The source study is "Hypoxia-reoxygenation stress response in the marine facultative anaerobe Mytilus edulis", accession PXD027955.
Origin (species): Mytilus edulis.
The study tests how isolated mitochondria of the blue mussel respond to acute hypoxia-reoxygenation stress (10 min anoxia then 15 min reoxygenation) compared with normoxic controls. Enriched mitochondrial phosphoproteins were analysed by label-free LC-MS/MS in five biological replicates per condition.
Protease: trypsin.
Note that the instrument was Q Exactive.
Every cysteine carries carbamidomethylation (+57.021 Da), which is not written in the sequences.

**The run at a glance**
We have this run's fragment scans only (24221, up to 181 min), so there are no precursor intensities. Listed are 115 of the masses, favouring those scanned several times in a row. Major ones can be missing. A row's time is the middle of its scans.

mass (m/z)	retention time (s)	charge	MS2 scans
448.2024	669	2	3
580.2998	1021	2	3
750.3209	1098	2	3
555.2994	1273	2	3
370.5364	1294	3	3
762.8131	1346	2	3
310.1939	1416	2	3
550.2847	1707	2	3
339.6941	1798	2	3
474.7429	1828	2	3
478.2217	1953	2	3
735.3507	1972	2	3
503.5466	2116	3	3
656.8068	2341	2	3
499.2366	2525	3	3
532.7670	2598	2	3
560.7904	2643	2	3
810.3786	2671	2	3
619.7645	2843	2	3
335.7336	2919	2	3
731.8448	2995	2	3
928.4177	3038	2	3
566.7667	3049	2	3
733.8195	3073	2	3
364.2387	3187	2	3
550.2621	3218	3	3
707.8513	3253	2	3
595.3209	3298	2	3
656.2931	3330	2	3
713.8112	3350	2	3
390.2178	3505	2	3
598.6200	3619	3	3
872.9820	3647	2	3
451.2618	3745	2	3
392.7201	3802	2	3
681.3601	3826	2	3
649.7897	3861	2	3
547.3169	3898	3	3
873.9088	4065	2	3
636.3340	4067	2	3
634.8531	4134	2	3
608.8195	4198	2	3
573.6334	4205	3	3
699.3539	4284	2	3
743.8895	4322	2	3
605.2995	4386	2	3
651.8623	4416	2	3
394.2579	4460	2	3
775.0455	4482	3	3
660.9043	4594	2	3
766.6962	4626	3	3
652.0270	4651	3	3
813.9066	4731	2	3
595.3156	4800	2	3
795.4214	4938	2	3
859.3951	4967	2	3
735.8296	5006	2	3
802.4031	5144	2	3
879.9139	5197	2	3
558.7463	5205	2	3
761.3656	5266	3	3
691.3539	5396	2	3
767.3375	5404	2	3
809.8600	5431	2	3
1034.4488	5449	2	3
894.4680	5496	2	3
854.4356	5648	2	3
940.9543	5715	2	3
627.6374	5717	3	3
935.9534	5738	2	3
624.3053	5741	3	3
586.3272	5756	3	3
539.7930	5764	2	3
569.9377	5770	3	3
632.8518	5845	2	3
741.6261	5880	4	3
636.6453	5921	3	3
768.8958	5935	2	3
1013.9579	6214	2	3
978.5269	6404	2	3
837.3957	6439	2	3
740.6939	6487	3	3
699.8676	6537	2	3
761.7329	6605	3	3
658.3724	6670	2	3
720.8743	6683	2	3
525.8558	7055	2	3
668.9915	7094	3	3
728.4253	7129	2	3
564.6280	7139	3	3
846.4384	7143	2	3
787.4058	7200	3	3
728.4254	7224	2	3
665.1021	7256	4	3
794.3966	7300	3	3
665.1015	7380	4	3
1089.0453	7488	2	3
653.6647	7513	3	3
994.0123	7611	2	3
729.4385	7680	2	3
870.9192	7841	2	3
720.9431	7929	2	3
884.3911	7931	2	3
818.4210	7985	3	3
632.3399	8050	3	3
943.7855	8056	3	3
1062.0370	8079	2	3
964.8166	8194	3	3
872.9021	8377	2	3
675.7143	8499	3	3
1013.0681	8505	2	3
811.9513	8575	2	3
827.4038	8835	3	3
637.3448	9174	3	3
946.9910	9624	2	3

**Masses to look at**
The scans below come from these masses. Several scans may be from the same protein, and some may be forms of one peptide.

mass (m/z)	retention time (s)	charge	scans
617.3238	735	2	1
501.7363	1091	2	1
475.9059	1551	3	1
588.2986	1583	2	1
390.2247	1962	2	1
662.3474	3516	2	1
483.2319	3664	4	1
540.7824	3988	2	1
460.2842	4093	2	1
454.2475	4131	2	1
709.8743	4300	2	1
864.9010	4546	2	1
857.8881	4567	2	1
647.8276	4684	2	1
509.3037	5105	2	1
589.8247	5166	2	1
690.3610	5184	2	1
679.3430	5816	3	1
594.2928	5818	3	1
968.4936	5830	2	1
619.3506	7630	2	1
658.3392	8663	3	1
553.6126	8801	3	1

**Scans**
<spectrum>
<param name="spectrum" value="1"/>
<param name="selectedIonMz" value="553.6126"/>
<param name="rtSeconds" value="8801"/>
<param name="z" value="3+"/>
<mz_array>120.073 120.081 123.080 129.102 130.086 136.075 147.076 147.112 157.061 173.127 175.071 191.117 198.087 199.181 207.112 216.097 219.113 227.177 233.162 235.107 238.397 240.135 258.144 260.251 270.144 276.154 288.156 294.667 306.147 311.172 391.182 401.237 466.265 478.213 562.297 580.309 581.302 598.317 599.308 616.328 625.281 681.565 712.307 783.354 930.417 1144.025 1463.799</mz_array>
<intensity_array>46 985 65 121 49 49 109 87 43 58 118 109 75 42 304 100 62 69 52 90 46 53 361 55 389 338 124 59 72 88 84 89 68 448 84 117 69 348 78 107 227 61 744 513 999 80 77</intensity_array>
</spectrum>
Fragment annotation: 147.112 is y1 | 276.154 is y2 | 391.182 is y3 | 478.213 is y4 | 625.281 is y5 | 712.307 is y6 | 783.354 is y7 | 930.417 is y8 | 175.071 is b2 | 288.156 is b3 | 401.237 is b4 | 616.328 is b6 | 129.102 is y1-H2O | 130.086 is y1-NH3 | 258.144 is y2-H2O | 157.061 is b2-H2O | 270.144 is b3-H2O | 598.317 is b6-H2O | 599.308 is b6-NH3 | 147.076 is a2 | 191.117 is int FA-CO | 198.087 is int NT-H2O | 199.181 is int LL-CO | 207.112 is int SF-CO | 216.097 is int NT | 219.113 is int FA | 227.177 is int LL | 235.107 is int SF | 120.081 is imm(F)
Call: SSLLNTIFASFSDEK
Certainty: 99%
Protein: Uncharacterized protein (MEDL_54543, A0A8S3U979)

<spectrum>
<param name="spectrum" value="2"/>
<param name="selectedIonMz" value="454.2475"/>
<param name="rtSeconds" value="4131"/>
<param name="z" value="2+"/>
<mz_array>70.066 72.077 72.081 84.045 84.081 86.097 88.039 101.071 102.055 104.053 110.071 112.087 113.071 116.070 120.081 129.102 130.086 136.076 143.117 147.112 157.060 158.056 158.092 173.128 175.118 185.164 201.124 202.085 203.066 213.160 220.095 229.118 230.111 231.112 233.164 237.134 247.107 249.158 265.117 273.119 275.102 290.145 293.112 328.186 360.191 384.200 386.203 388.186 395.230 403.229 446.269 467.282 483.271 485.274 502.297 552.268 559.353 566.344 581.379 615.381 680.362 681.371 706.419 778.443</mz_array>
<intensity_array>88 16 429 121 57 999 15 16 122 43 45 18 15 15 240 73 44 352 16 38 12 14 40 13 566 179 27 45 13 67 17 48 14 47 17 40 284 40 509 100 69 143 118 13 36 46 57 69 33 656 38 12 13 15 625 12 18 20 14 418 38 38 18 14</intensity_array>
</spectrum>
Fragment annotation: 175.118 is y1 | 290.145 is y2 | 403.229 is y3 | 502.297 is y4 | 615.381 is y5 | 778.443 is y6 | 293.112 is b2 | 158.092 is y1-NH3 | 273.119 is y2-NH3 | 386.203 is y3-NH3 | 485.274 is y4-NH3 | 275.102 is b2-H2O | 388.186 is b3-H2O | 102.055 is a1 | 265.117 is a2 | 185.164 is int LV-CO | 201.124 is int ID-CO | 213.160 is int LV | 229.118 is int ID | 328.186 is int VID | 72.081 is imm(V) | 84.045 is imm(E-H2O) | 86.097 is imm(L/I) | 88.039 is imm(D) | 112.087 is imm(R-NH3) | 136.076 is imm(Y)
Call: EYLVIDR
Certainty: 99%
Protein: Uncharacterized protein (MEDL_54543, A0A8S3U979)
Probable co-eluting peptide: VHFVAEGEVTFK, 3+, precursor 454.91. Ions: 147.112 is y1 | 237.134 is b2 | 384.200 is b3 | 395.230 is y3 | 483.271 is b4 | 680.362 is y6

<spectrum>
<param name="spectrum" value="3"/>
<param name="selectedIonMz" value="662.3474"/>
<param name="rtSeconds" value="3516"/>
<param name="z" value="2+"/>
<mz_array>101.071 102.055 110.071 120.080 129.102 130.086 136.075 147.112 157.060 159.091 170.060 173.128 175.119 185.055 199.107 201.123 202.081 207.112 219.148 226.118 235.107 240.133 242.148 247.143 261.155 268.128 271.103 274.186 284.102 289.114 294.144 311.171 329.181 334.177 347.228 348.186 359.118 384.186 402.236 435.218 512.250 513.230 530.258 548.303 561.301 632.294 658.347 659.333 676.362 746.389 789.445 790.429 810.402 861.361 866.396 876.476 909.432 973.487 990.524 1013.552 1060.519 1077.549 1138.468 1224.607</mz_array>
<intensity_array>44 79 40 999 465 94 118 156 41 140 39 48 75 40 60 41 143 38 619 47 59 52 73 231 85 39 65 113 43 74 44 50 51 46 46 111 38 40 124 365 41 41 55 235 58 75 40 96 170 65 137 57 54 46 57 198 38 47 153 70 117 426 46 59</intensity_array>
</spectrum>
Fragment annotation: 147.112 is y1 | 261.155 is y2 | 348.186 is y3 | 435.218 is y4 | 548.303 is y5 | 676.362 is y6 | 789.445 is y7 | 876.476 is y8 | 990.524 is y9 | 1077.549 is y10 | 1224.607 is y11 | 247.143 is b2 | 334.177 is b3 | 129.102 is y1-H2O | 130.086 is y1-NH3 | 658.347 is y6-H2O | 659.333 is y6-NH3 | 973.487 is y9-NH3 | 1060.519 is y10-NH3 | 219.148 is a2 | 173.128 is int SL-CO | 201.123 is int SL | 202.081 is int SN | 207.112 is int FS-CO | 235.107 is int FS | 242.148 is int LQ | 271.103 is int SNS-H2O | 289.114 is int SNS | 311.171 is int SLQ-H2O | 329.181 is int SLQ | 101.071 is imm(Q) | 120.080 is imm(F)
Call: VFSNSLQISSNK
Certainty: 99%
Protein: Ig-like domain-containing protein (MEDL_46738, A0A8S3TW36)

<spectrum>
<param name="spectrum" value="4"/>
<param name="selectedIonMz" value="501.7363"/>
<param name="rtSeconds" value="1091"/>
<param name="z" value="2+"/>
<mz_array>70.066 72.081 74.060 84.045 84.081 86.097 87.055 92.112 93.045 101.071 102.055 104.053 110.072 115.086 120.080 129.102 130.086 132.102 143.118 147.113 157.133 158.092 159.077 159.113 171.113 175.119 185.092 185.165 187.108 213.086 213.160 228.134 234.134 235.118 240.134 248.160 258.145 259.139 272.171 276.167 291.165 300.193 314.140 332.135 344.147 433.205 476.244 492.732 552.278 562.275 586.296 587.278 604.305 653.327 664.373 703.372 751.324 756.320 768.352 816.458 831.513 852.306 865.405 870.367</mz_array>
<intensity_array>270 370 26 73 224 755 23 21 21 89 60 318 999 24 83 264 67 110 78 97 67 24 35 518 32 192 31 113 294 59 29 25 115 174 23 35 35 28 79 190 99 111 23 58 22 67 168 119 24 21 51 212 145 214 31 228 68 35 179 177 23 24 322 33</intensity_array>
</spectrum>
Fragment annotation: 175.119 is y1 | 276.167 is y2 | 552.278 is y4 | 653.327 is y5 | 768.352 is y6 | 865.405 is y7 | 433.205 is y7^2 | 235.118 is b2 | 158.092 is y1-NH3 | 259.139 is y2-NH3 | 751.324 is y6-NH3 | 332.135 is b3-H2O | 492.732 is precursor-H2O^2 | 70.066 is imm(P) | 74.060 is imm(T) | 84.045 is imm(E-H2O) | 102.055 is imm(E) | 110.072 is imm(H) | 120.080 is imm(F)
Call: HPDTFETR
Certainty: 99%
Protein: cysteine desulfurase (MEDL_41806, A0A8S3T4Y5)

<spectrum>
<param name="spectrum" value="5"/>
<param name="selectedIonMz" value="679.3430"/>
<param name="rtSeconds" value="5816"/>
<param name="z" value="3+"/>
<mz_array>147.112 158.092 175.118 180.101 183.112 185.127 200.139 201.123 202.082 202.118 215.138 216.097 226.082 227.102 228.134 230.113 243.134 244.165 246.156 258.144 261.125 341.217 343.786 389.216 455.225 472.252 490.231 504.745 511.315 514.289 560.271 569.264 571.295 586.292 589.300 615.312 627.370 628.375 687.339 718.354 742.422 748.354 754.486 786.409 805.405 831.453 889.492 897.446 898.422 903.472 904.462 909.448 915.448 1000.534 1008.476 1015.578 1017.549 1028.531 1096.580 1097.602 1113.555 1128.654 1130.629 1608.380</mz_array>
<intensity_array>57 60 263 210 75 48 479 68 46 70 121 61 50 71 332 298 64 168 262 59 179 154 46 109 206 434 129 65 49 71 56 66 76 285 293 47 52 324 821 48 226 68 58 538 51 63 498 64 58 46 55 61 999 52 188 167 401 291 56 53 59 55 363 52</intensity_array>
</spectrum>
Fragment annotation: 175.118 is y1 | 246.156 is y2 | 472.252 is y4 | 586.292 is y5 | 687.339 is y6 | 786.409 is y7 | 915.448 is y8 | 1028.531 is y9 | 261.125 is b2 | 490.231 is b4 | 589.300 is b5 | 1008.476 is b9 | 158.092 is y1-NH3 | 455.225 is y4-NH3 | 569.264 is y5-NH3 | 897.446 is y8-H2O | 898.422 is y8-NH3 | 571.295 is b5-H2O | 718.354 is b6-H2O | 183.112 is int VT-H2O | 185.127 is int AL | 200.139 is int QV-CO | 201.123 is int VT | 202.082 is int SN | 202.118 is int TQ-CO | 215.138 is int LE-CO | 216.097 is int TN | 227.102 is int PE | 228.134 is int QV | 230.113 is int TQ | 243.134 is int LE
Call: LM(ox)TQVFSNALEVTNPEAR
Certainty: 99%
Protein: a variant or close relative of Uncharacterized protein (MEDL_54543, A0A8S3U979)

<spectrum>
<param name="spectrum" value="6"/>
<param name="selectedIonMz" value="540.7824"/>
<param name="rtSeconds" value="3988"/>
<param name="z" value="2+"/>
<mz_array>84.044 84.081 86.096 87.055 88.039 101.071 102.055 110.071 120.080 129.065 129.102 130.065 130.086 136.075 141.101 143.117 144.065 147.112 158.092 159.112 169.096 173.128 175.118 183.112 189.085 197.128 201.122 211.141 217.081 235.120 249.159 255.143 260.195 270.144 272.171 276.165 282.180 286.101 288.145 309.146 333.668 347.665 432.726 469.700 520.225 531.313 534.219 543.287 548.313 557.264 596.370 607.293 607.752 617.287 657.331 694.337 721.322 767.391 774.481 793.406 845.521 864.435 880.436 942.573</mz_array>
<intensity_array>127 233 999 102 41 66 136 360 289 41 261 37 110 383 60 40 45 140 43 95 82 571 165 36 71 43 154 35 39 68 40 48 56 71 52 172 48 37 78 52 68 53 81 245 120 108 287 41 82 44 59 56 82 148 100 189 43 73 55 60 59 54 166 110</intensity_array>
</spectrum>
Fragment annotation: 147.112 is y1 | 260.195 is y2 | 694.337 is y6 | 793.406 is y7 | 880.436 is y8 | 201.122 is b2 | 129.102 is y1-H2O | 130.086 is y1-NH3 | 183.112 is b2-H2O | 270.144 is b3-H2O | 173.128 is a2 | 84.044 is imm(E-H2O) | 84.081 is imm(K-NH3) | 86.096 is imm(L/I) | 102.055 is imm(E)
Call: SLSVSESMLK
Certainty: 99%
Protein: O-acyltransferase (MEDL_22412, A0A8S3RTR6)

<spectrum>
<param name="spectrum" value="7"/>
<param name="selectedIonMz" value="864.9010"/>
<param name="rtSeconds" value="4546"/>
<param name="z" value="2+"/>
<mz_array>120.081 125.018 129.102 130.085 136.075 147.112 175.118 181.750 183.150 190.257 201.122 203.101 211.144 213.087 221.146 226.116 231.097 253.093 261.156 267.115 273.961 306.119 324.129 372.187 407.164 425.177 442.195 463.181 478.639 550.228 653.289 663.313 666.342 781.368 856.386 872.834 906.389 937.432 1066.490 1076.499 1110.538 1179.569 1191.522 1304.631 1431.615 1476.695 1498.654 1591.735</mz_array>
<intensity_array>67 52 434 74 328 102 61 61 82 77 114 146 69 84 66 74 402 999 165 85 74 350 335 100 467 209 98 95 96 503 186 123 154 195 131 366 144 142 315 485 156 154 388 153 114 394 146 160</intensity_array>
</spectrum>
Fragment annotation: no assignments
Call: none found

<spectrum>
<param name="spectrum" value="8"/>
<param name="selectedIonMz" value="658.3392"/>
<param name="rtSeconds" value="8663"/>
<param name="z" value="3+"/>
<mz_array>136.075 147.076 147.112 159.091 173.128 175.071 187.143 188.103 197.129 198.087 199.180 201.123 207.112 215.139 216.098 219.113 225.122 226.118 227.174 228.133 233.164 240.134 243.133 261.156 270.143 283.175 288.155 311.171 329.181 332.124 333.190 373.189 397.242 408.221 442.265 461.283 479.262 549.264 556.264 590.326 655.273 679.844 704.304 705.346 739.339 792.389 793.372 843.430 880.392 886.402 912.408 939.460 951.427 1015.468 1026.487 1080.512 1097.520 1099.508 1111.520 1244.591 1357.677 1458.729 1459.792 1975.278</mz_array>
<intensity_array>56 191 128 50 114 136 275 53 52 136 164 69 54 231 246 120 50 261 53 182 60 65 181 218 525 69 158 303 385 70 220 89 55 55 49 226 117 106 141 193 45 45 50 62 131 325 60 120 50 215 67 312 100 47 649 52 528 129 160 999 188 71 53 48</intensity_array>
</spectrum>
Relative to scan 1, this peptide measures about 314.18 Da heavier. The peaks in common include that scan's b2, b3 and y1. Shifted by that mass: scan 1's y2 to 590.326 (y4 here), y3 to 705.346 (y5 here), y4 to 792.389 (y6 here), y5 to 939.460 (y7 here), y6 to 1026.487 (y8 here).
Fragment annotation: 147.112 is y1 | 333.190 is y2 | 461.283 is y3 | 590.326 is y4 | 705.346 is y5 | 792.389 is y6 | 939.460 is y7 | 1026.487 is y8 | 1097.520 is y9 | 549.264 is y9^2 | 1244.591 is y10 | 1357.677 is y11 | 1458.729 is y12 | 843.430 is y14^2 | 175.071 is b2 | 288.155 is b3 | 1080.512 is y9-NH3 | 270.143 is b3-H2O | 147.076 is a2 | 173.128 is int SL-CO | 187.143 is int TI-CO | 188.103 is int NT-CO | 197.129 is int TI-H2O | 198.087 is int NT-H2O | 199.180 is int LL-CO | 201.123 is int SL | 215.139 is int TI | 216.098 is int NT | 219.113 is int FA | 227.174 is int LL | 228.133 is int LN | 311.171 is int LNT-H2O | 329.181 is int LNT | 442.265 is int LLNT | 159.091 is imm(W)
Call: SSLLNTIFASFSDEKWK
Certainty: 99%
Protein: Uncharacterized protein (MEDL_54543, A0A8S3U979)

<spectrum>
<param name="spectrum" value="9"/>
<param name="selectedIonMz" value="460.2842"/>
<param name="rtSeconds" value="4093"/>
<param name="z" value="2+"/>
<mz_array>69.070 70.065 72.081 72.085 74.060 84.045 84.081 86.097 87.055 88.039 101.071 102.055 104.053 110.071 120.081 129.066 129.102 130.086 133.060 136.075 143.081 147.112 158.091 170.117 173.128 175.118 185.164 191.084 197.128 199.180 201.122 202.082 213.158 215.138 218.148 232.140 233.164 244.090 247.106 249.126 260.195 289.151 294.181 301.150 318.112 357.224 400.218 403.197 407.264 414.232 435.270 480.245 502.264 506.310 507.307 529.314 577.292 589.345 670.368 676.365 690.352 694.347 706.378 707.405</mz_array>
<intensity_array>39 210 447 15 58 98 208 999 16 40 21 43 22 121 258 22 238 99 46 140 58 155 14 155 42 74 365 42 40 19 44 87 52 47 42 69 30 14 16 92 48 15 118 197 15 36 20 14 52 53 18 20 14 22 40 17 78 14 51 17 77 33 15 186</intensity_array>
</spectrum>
Fragment annotation: 147.112 is y1 | 294.181 is y2 | 407.264 is y3 | 707.405 is y6 | 213.158 is b2 | 414.232 is b4 | 129.102 is y1-H2O | 130.086 is y1-NH3 | 185.164 is a2 | 202.082 is int SN | 301.150 is int VSN | 400.218 is int VSNV | 72.081 is imm(V) | 84.081 is imm(K-NH3) | 86.097 is imm(L/I) | 87.055 is imm(N) | 120.081 is imm(F)
Call: LVSNVIFK
Certainty: 95%
Protein: Uncharacterized protein (MEDL_39259, A0A8S3T2V2)

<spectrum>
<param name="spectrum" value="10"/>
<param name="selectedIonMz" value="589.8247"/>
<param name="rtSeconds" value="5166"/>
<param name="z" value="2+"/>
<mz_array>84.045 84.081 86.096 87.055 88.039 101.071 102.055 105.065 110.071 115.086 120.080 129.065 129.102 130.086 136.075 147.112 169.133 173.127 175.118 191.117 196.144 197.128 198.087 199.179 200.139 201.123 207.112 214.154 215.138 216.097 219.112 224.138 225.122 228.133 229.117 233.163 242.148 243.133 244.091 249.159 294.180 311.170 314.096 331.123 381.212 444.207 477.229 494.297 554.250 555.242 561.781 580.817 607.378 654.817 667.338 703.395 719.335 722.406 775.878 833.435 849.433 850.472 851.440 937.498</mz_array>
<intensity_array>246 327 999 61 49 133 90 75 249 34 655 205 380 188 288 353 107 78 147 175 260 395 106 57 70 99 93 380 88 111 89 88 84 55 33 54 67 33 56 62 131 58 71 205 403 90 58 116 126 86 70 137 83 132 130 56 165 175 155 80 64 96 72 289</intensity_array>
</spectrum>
Fragment annotation: 147.112 is y1 | 294.180 is y2 | 381.212 is y3 | 494.297 is y4 | 607.378 is y5 | 722.406 is y6 | 850.472 is y7 | 937.498 is y8 | 242.148 is b2 | 129.102 is y1-H2O | 130.086 is y1-NH3 | 833.435 is y7-NH3 | 224.138 is b2-H2O | 225.122 is b2-NH3 | 311.170 is b3-H2O | 554.250 is b5-H2O | 555.242 is b5-NH3 | 667.338 is b6-H2O | 101.071 is a1 | 214.154 is a2 | 580.817 is precursor-H2O^2 | 173.127 is int IS-CO | 198.087 is int SQ-H2O | 201.123 is int IS | 216.097 is int SQ | 229.117 is int N(deam)L | 244.091 is int QN(deam) | 331.123 is int SQN(deam) | 444.207 is int ISQN(deam) | 84.045 is imm(Q-NH3) | 84.081 is imm(K-NH3) | 86.096 is imm(L/I) | 120.080 is imm(F)
Call: QISQN(deam)LISFK
Certainty: 99%
Protein: Uncharacterized protein (MEDL_54543, A0A8S3U979)

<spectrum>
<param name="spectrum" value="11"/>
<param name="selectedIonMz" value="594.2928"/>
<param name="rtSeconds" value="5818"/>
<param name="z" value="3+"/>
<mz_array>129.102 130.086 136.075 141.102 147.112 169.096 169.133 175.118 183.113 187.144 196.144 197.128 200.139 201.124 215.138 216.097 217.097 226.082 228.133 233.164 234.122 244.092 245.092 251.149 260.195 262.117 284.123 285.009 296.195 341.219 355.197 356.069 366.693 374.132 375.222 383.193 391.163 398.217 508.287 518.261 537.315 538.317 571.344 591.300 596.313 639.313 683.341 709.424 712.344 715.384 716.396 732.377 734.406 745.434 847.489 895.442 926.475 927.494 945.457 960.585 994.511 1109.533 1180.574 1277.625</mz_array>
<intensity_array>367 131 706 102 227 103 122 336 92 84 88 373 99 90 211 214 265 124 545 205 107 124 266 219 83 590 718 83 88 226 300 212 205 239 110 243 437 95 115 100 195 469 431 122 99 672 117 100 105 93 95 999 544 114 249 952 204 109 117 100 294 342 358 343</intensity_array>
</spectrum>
Fragment annotation: 175.118 is y1 | 508.287 is y4 | 732.377 is y6 | 366.693 is y6^2 | 895.442 is y7 | 994.511 is y8 | 1109.533 is y9 | 1180.574 is y10 | 1277.625 is y11 | 639.313 is y11^2 | 262.117 is b2 | 391.163 is b3 | 245.092 is b2-NH3 | 374.132 is b3-NH3 | 234.122 is a2 | 141.102 is int PA-CO | 169.096 is int PA | 216.097 is int NE-CO | 226.082 is int NE-H2O | 244.092 is int NE | 284.123 is int PAD | 383.193 is int PADV | 136.075 is imm(Y)
Call: FNEIPADVYHSFSVR
Certainty: 99%
Protein: TAPT1 (MEDL_67719, A0A8S3VMN2)

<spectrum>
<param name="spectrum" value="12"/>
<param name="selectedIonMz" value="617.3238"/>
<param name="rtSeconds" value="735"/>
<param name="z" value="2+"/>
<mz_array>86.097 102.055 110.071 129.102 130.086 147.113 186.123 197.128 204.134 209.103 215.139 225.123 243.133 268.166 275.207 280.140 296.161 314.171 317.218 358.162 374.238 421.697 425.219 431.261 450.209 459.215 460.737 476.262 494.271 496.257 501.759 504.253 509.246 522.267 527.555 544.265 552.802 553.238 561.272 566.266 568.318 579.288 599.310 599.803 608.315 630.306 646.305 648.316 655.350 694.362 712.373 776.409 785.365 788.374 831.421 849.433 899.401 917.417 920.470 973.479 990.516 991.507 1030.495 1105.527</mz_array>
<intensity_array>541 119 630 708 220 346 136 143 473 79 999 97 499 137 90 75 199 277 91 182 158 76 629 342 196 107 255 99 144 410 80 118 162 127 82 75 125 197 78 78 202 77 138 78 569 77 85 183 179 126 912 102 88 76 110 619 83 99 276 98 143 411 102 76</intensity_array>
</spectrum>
Fragment annotation: 147.113 is y1 | 204.134 is y2 | 317.218 is y3 | 374.238 is y4 | 431.261 is y5 | 568.318 is y6 | 655.350 is y7 | 712.373 is y8 | 849.433 is y9 | 425.219 is y9^2 | 920.470 is y10 | 460.737 is y10^2 | 991.507 is y11 | 496.257 is y11^2 | 552.802 is y12^2 | 243.133 is b2 | 314.171 is b3 | 522.267 is b5 | 579.288 is b6 | 917.417 is b10 | 459.215 is b10^2 | 544.265 is b12^2 | 129.102 is y1-H2O | 130.086 is y1-NH3 | 186.123 is y2-H2O | 694.362 is y8-H2O | 831.421 is y9-H2O | 225.123 is b2-H2O | 296.161 is b3-H2O | 504.253 is b5-H2O | 561.272 is b6-H2O | 648.316 is b7-H2O | 785.365 is b8-H2O | 421.697 is b9-H2O^2 | 450.209 is b10-H2O^2 | 102.055 is a1 | 215.139 is a2 | 494.271 is a5 | 608.315 is precursor-H2O^2 | 209.103 is int AH | 280.140 is int AAH | 86.097 is imm(L/I) | 110.071 is imm(H)
Call: ELAAHGSHGGLGK
Certainty: 90%
Protein: Uncharacterized protein (MEDL_54543, A0A8S3U979)

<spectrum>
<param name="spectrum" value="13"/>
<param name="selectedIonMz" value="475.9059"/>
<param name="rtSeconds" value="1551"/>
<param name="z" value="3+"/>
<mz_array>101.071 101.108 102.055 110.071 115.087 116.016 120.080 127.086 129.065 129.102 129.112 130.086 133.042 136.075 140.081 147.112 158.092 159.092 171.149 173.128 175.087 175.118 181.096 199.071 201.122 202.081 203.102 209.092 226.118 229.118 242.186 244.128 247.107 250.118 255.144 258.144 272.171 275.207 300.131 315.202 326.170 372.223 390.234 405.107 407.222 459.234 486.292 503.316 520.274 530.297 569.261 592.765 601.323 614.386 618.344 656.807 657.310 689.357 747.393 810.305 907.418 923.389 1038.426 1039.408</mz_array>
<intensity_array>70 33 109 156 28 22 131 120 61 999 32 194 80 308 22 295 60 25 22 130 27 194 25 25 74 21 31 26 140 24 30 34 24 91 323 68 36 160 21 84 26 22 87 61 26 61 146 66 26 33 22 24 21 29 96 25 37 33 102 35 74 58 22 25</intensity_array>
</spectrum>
Fragment annotation: 147.112 is y1 | 275.207 is y2 | 390.234 is y3 | 503.316 is y4 | 618.344 is y5 | 747.393 is y6 | 907.418 is y7 | 592.765 is y9^2 | 656.807 is y10^2 | 242.186 is b2 | 923.389 is b7 | 129.102 is y1-H2O | 130.086 is y1-NH3 | 372.223 is y3-H2O | 486.292 is y4-NH3 | 601.323 is y5-NH3 | 405.107 is int CED | 101.108 is imm(K) | 102.055 is imm(E) | 133.042 is imm(C(cam)) | 136.075 is imm(Y) | 657.310 is y10^2 M+1
Call: IKNYCEDIDKK
Certainty: 99%
Protein: Uncharacterized protein (MEDL_54543, A0A8S3U979)

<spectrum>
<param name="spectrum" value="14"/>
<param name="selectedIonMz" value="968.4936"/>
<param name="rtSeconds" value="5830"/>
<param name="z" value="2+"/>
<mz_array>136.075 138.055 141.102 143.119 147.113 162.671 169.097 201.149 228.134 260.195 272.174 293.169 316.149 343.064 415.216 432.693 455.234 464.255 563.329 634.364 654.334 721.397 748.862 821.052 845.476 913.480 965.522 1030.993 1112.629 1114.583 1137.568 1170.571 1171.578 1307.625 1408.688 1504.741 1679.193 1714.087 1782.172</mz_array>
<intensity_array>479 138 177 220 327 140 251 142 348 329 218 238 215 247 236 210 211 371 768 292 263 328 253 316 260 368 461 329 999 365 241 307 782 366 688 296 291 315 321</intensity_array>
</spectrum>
Fragment annotation: 147.113 is y1 | 260.195 is y2 | 1170.571 is y10 | 1307.625 is y11 | 654.334 is y11^2 | 1408.688 is y12 | 316.149 is b3 | 415.216 is b4 | 1171.578 is b10 | 1504.741 is b13 | 136.075 is imm(Y)
Call: LSDVLTHYQNYGLN(deam)GLK
Certainty: 65%
Lower-ranked matches: LSDVLTHYQN(deam)YGLNGLK 5%; another sequence or form 30%
Same sequence; the site is what is uncertain.
Protein: Uncharacterized protein (MEDL_54543, A0A8S3U979), if the peptide is right

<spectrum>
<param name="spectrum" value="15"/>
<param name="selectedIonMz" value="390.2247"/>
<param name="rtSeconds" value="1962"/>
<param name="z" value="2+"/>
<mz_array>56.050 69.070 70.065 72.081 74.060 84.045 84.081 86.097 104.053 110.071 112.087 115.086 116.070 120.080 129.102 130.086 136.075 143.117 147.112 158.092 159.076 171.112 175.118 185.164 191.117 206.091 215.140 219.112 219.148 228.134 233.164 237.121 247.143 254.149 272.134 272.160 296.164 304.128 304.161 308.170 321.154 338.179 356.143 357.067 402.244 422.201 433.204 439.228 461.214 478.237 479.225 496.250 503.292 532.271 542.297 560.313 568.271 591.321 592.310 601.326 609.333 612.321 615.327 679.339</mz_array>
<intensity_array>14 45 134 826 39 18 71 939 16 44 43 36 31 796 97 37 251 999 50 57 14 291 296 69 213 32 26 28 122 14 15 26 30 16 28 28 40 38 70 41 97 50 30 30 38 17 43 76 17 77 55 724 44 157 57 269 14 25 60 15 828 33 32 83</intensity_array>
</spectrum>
Fragment annotation: 175.118 is y1 | 338.179 is y2 | 439.228 is y3 | 496.250 is y4 | 609.333 is y5 | 171.112 is b2 | 158.092 is y1-NH3 | 321.154 is y2-NH3 | 422.201 is y3-NH3 | 478.237 is y4-H2O | 479.225 is y4-NH3 | 591.321 is y5-H2O | 592.310 is y5-NH3 | 296.164 is y5-H2O^2 | 143.117 is a2 | 159.076 is int GT | 254.149 is int IGT-H2O | 272.160 is int IGT | 72.081 is imm(V) | 74.060 is imm(T) | 86.097 is imm(L/I) | 112.087 is imm(R-NH3) | 136.075 is imm(Y)
Call: AVIGTYR
Certainty: 99%
Protein: Ig-like domain-containing protein (MEDL_46738, A0A8S3TW36)

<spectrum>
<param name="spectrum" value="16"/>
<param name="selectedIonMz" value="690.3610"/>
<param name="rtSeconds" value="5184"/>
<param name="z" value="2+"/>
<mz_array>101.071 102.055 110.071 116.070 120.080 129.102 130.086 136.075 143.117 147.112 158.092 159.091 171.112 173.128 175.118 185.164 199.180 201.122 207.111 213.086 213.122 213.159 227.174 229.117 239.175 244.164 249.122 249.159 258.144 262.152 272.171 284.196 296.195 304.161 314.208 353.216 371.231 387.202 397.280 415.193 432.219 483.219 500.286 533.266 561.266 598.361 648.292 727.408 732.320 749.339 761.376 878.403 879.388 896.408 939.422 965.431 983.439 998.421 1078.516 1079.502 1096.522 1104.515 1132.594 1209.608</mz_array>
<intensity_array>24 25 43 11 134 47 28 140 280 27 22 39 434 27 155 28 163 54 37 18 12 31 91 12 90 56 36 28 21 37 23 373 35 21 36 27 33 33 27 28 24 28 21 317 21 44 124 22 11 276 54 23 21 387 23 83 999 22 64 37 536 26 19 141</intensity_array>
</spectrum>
Fragment annotation: 175.118 is y1 | 304.161 is y2 | 432.219 is y3 | 533.266 is y4 | 648.292 is y5 | 749.339 is y6 | 896.408 is y7 | 983.439 is y8 | 1096.522 is y9 | 1209.608 is y10 | 171.112 is b2 | 284.196 is b3 | 397.280 is b4 | 158.092 is y1-NH3 | 415.193 is y3-NH3 | 732.320 is y6-NH3 | 878.403 is y7-H2O | 879.388 is y7-NH3 | 965.431 is y8-H2O | 483.219 is y8-H2O^2 | 1078.516 is y9-H2O | 1079.502 is y9-NH3 | 143.117 is a2 | 173.128 is int LS-CO | 185.164 is int VI-CO | 199.180 is int IL-CO | 201.122 is int LS | 213.159 is int VI | 227.174 is int IL | 249.122 is int FT | 296.195 is int ILS-H2O | 314.208 is int ILS | 101.071 is imm(Q) | 102.055 is imm(E) | 120.080 is imm(F)
Call: AVILSFTDTQER
Certainty: 99%
Protein: Ig-like domain-containing protein (MEDL_46738, A0A8S3TW36)

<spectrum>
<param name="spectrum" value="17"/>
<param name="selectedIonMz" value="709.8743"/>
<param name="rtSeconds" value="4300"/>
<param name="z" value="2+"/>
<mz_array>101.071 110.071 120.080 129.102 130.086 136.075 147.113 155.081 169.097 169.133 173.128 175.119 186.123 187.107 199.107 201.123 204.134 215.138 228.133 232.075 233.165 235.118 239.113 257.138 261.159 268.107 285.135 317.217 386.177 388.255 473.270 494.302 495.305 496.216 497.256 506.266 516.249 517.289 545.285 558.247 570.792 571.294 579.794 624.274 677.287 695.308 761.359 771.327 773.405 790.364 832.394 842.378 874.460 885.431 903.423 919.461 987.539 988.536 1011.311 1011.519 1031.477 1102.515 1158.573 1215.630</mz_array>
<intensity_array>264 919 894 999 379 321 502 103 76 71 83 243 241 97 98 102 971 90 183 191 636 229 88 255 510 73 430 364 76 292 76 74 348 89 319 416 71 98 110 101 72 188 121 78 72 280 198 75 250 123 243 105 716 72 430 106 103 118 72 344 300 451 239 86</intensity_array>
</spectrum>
Fragment annotation: 147.113 is y1 | 204.134 is y2 | 317.217 is y3 | 388.255 is y4 | 773.405 is y8 | 874.460 is y9 | 1011.519 is y10 | 506.266 is y10^2 | 1158.573 is y11 | 579.794 is y11^2 | 261.159 is b2 | 545.285 is b4 | 761.359 is b6 | 832.394 is b7 | 903.423 is b8 | 1031.477 is b9 | 516.249 is b9^2 | 1102.515 is b10 | 1215.630 is b11 | 129.102 is y1-H2O | 130.086 is y1-NH3 | 186.123 is y2-H2O | 187.107 is y2-NH3 | 497.256 is y10-H2O^2 | 570.792 is y11-H2O^2 | 571.294 is y11-NH3^2 | 885.431 is b8-H2O | 233.165 is a2 | 517.289 is a4 | 239.113 is int HT | 257.138 is int FH-CO | 285.135 is int FH | 101.071 is imm(Q) | 110.071 is imm(H) | 120.080 is imm(F)
Call: IFFHTDAAQAIGK
Certainty: 99%
Protein: cysteine desulfurase (MEDL_41806, A0A8S3T4Y5)

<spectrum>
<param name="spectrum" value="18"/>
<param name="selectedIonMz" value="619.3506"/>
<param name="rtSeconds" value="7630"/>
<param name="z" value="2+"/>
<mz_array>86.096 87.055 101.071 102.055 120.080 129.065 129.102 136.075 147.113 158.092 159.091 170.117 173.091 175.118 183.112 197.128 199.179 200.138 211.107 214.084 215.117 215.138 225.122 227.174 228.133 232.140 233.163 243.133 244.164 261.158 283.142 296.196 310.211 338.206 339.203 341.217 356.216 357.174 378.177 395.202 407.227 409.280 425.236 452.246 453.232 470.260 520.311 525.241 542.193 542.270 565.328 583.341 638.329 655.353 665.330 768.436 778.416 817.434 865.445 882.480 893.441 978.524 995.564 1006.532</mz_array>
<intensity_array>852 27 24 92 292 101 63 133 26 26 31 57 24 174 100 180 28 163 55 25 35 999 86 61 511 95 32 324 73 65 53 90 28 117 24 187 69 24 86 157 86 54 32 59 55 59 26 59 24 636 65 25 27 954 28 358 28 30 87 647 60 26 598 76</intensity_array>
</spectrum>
Fragment annotation: 175.118 is y1 | 232.140 is y2 | 395.202 is y3 | 542.270 is y4 | 655.353 is y5 | 768.436 is y6 | 882.480 is y7 | 995.564 is y8 | 243.133 is b2 | 356.216 is b3 | 470.260 is b4 | 583.341 is b5 | 158.092 is y1-NH3 | 378.177 is y3-NH3 | 525.241 is y4-NH3 | 638.329 is y5-NH3 | 865.445 is y7-NH3 | 225.122 is b2-H2O | 338.206 is b3-H2O | 452.246 is b4-H2O | 453.232 is b4-NH3 | 565.328 is b5-H2O | 102.055 is a1 | 215.138 is a2 | 199.179 is int LL-CO | 200.138 is int LN-CO | 227.174 is int LL | 228.133 is int LN | 233.163 is int IF-CO | 261.158 is int IF | 341.217 is int LLN | 86.096 is imm(L/I) | 87.055 is imm(N) | 120.080 is imm(F) | 136.075 is imm(Y)
Call: ELLNIIFYGR
Certainty: 99%
Protein: Uncharacterized protein (MEDL_54543, A0A8S3U979)

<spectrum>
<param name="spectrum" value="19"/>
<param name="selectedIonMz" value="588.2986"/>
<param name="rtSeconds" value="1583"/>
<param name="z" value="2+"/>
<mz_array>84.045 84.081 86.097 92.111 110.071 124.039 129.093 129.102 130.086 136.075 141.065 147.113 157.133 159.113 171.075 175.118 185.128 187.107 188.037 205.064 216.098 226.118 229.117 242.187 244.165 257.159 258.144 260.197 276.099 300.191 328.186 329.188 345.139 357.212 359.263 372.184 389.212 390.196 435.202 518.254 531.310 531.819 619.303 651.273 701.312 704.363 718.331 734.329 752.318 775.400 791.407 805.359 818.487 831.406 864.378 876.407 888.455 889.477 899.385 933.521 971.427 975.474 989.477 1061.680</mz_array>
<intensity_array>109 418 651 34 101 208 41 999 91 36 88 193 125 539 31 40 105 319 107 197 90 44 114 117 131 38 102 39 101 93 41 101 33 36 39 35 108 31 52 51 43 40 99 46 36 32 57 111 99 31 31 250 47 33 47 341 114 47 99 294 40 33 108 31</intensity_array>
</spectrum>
Fragment annotation: 147.113 is y1 | 389.212 is y3 | 518.254 is y4 | 619.303 is y5 | 734.329 is y6 | 805.359 is y7 | 876.407 is y8 | 989.477 is y9 | 187.107 is b2 | 300.191 is b3 | 129.102 is y1-H2O | 130.086 is y1-NH3 | 257.159 is y2-H2O | 258.144 is y2-NH3 | 372.184 is y3-NH3 | 159.113 is a2 | 345.139 is int TEN | 84.045 is imm(E-H2O) | 84.081 is imm(K-NH3) | 86.097 is imm(L/I)
Call: SVIAADTENQK
Certainty: 99%
Protein: CRY (MEDL_15451, A0A8S3QWM9)
Probable co-eluting peptide: GM(ox)AFTTDCQK, 2+, precursor 587.75. Ions: 205.064 is b2 | 276.099 is b3 | 435.202 is y3 | 651.273 is y5 | 752.318 is y6 | 899.385 is y7

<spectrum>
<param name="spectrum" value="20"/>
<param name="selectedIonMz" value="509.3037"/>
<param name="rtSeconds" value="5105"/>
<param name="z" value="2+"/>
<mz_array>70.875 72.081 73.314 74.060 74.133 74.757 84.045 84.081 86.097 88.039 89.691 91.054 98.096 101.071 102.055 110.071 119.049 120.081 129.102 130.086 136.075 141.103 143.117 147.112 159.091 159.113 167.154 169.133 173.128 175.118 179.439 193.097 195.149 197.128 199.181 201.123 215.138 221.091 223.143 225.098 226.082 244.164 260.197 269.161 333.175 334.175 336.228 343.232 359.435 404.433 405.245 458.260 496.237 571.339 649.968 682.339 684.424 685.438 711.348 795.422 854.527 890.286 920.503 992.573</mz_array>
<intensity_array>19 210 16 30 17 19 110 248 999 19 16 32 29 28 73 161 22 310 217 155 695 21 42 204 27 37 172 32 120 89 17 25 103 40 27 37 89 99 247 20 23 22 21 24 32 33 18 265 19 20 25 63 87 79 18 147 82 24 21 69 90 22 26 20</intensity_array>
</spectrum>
Fragment annotation: 147.112 is y1 | 343.232 is y3 | 458.260 is y4 | 571.339 is y5 | 684.424 is y6 | 854.527 is y8 | 221.091 is b2 | 334.175 is b3 | 129.102 is y1-H2O | 130.086 is y1-NH3 | 193.097 is a2 | 169.133 is int PV-CO | 197.128 is int PV | 72.081 is imm(V) | 84.081 is imm(K-NH3) | 86.097 is imm(L/I) | 88.039 is imm(D) | 136.075 is imm(Y)
Call: YGILIDPVK
Certainty: 99%
Protein: O-acyltransferase (MEDL_22412, A0A8S3RTR6)

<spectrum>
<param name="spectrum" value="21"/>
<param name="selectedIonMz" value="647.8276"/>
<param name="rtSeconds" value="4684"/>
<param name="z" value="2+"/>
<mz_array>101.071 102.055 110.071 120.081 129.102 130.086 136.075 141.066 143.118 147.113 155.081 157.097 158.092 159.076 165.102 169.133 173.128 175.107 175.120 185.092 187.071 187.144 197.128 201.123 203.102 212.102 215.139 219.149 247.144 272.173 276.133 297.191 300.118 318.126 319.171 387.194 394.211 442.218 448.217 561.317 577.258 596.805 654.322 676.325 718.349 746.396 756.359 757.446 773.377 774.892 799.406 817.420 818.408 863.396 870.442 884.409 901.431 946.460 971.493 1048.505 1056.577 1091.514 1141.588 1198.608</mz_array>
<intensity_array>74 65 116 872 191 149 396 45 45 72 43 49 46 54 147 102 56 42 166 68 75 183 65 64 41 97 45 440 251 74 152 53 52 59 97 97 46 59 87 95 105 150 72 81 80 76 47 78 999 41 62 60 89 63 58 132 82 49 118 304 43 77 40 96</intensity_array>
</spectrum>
Fragment annotation: 175.120 is y1 | 319.171 is y3 | 448.217 is y4 | 577.258 is y5 | 676.325 is y6 | 773.377 is y7 | 387.194 is y7^2 | 901.431 is y8 | 1048.505 is y9 | 247.144 is b2 | 394.211 is b3 | 158.092 is y1-NH3 | 756.359 is y7-NH3 | 884.409 is y8-NH3 | 442.218 is y8-H2O^2 | 219.149 is a2 | 169.133 is int PV-CO | 197.128 is int PV | 276.133 is int FQ | 101.071 is imm(Q) | 102.055 is imm(E) | 120.081 is imm(F)
Call: FVFQPVEESGR
Certainty: 99%
Protein: Protein RFT1 homolog (MEDL_66193, A0A8S3VBR6)

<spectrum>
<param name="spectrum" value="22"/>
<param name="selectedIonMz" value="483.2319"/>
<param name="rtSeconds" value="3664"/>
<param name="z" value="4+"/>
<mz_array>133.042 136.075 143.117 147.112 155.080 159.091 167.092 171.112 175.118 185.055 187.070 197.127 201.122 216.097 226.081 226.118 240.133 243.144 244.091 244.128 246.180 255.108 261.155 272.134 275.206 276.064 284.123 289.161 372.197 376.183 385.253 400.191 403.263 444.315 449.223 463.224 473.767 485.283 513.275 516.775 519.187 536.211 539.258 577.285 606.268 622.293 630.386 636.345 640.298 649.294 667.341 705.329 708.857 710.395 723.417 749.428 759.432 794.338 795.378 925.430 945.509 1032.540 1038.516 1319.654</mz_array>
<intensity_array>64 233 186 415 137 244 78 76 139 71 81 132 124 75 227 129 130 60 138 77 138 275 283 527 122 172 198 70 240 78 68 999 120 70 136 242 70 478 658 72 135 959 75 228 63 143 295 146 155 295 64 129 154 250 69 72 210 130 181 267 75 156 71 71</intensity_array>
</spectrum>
Fragment annotation: 147.112 is y1 | 261.155 is y2 | 376.183 is y3 | 536.211 is y4 | 649.294 is y5 | 539.258 is b5 | 640.298 is b6 | 925.430 is b9 | 463.224 is b9^2 | 1038.516 is b10 | 243.144 is y2-H2O | 244.128 is y2-NH3 | 519.187 is y4-NH3 | 622.293 is b6-H2O | 133.042 is imm(C(cam))
Call: SKHDATIDGLNELCDNK
Certainty: 99%
Protein: Uncharacterized protein (MEDL_54543, A0A8S3U979)

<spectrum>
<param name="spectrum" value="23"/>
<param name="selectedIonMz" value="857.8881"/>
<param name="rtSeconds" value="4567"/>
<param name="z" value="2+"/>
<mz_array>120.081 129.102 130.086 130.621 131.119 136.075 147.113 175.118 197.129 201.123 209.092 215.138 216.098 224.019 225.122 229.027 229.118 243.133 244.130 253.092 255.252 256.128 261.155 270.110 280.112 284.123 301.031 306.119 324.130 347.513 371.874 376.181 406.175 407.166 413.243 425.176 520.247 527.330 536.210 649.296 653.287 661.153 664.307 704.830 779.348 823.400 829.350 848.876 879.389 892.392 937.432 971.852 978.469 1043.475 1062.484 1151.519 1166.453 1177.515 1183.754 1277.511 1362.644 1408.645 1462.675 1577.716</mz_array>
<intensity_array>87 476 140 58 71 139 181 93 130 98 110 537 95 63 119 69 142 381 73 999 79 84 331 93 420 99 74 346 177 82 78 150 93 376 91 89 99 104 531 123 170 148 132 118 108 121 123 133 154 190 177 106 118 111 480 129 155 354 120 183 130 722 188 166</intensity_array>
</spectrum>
Relative to scan 22, this peptide measures about 215.14 Da lighter. Shared peaks include that scan's y1, y2, y3, y4 and y5. Shifted by that mass: that scan's b5 to 324.130 (b3 here).
Fragment annotation: 147.113 is y1 | 261.155 is y2 | 376.181 is y3 | 536.210 is y4 | 649.296 is y5 | 892.392 is y7 | 1062.484 is y9 | 1177.515 is y10 | 1462.675 is y13 | 1577.716 is y14 | 253.092 is b2 | 324.130 is b3 | 425.176 is b4 | 653.287 is b6 | 823.400 is b8 | 937.432 is b9 | 129.102 is y1-H2O | 130.086 is y1-NH3 | 244.130 is y2-NH3 | 306.119 is b3-H2O | 407.166 is b4-H2O | 520.247 is b5-H2O | 848.876 is precursor-H2O^2 | 197.129 is int TI-H2O | 201.123 is int ID-CO | 215.138 is int TI | 225.122 is int EL-H2O | 229.118 is int ID | 243.133 is int EL
Call: HDATIDGLNELCDNK
Certainty: 99%
Protein: Uncharacterized protein (MEDL_54543, A0A8S3U979)

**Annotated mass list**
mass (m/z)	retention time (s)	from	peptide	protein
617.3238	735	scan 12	ELAAHGSHGGLGK	Uncharacterized protein (A0A8S3U979)
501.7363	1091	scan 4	HPDTFETR	cysteine desulfurase (A0A8S3T4Y5)
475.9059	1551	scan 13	IKNYCEDIDKK	Uncharacterized protein (A0A8S3U979)
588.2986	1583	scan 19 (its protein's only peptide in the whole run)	SVIAADTENQK	CRY (A0A8S3QWM9) (rests on one peptide)
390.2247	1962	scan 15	AVIGTYR	Ig-like domain-containing protein (A0A8S3TW36)
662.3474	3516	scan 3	VFSNSLQISSNK	Ig-like domain-containing protein (A0A8S3TW36)
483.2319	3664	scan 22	SKHDATIDGLNELCDNK	Uncharacterized protein (A0A8S3U979)
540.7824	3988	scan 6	SLSVSESMLK	O-acyltransferase (A0A8S3RTR6)
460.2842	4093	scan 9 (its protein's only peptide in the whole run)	LVSNVIFK	Uncharacterized protein (A0A8S3T2V2) (rests on one peptide)
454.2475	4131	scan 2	EYLVIDR	Uncharacterized protein (A0A8S3U979)
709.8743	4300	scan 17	IFFHTDAAQAIGK	cysteine desulfurase (A0A8S3T4Y5)
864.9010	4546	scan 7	not assigned	-
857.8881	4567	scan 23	HDATIDGLNELCDNK	Uncharacterized protein (A0A8S3U979)
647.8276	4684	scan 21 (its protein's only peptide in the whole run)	FVFQPVEESGR	Protein RFT1 homolog (A0A8S3VBR6) (rests on one peptide)
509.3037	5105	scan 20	YGILIDPVK	O-acyltransferase (A0A8S3RTR6)
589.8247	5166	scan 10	QISQN(deam)LISFK	Uncharacterized protein (A0A8S3U979)
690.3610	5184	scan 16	AVILSFTDTQER	Ig-like domain-containing protein (A0A8S3TW36)
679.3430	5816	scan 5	LM(ox)TQVFSNALEVTNPEAR	a variant or close relative of Uncharacterized protein (A0A8S3U979)
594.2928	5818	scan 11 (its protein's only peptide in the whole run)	FNEIPADVYHSFSVR	TAPT1 (A0A8S3VMN2) (rests on one peptide)
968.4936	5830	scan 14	LSDVLTHYQNYGLN(deam)GLK (uncertain)	Uncharacterized protein (A0A8S3U979), if the peptide is right
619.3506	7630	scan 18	ELLNIIFYGR	Uncharacterized protein (A0A8S3U979)
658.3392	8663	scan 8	SSLLNTIFASFSDEKWK	Uncharacterized protein (A0A8S3U979)
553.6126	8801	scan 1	SSLLNTIFASFSDEK	Uncharacterized protein (A0A8S3U979)

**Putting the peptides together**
- Scans 1, 2, 5, 8, 10, 12, 13, 18, 22 and 23: 10 peptides of Uncharacterized protein (MEDL_54543, A0A8S3U979) or of its close relatives. Scan 14 may belong here too.
- Scans 3, 15 and 16: 3 peptides of Ig-like domain-containing protein (MEDL_46738, A0A8S3TW36). These scans cover residues 68-79, 118-129 and 526-532 of its 685 residues.
- Scans 4 and 17: 2 peptides of cysteine desulfurase (MEDL_41806, A0A8S3T4Y5). These scans cover residues 43-50 and 229-241 of its 439 residues.
- Scans 6 and 20: 2 peptides of O-acyltransferase (MEDL_22412, A0A8S3RTR6). These scans cover residues 156-164 and 277-286 of its 542 residues.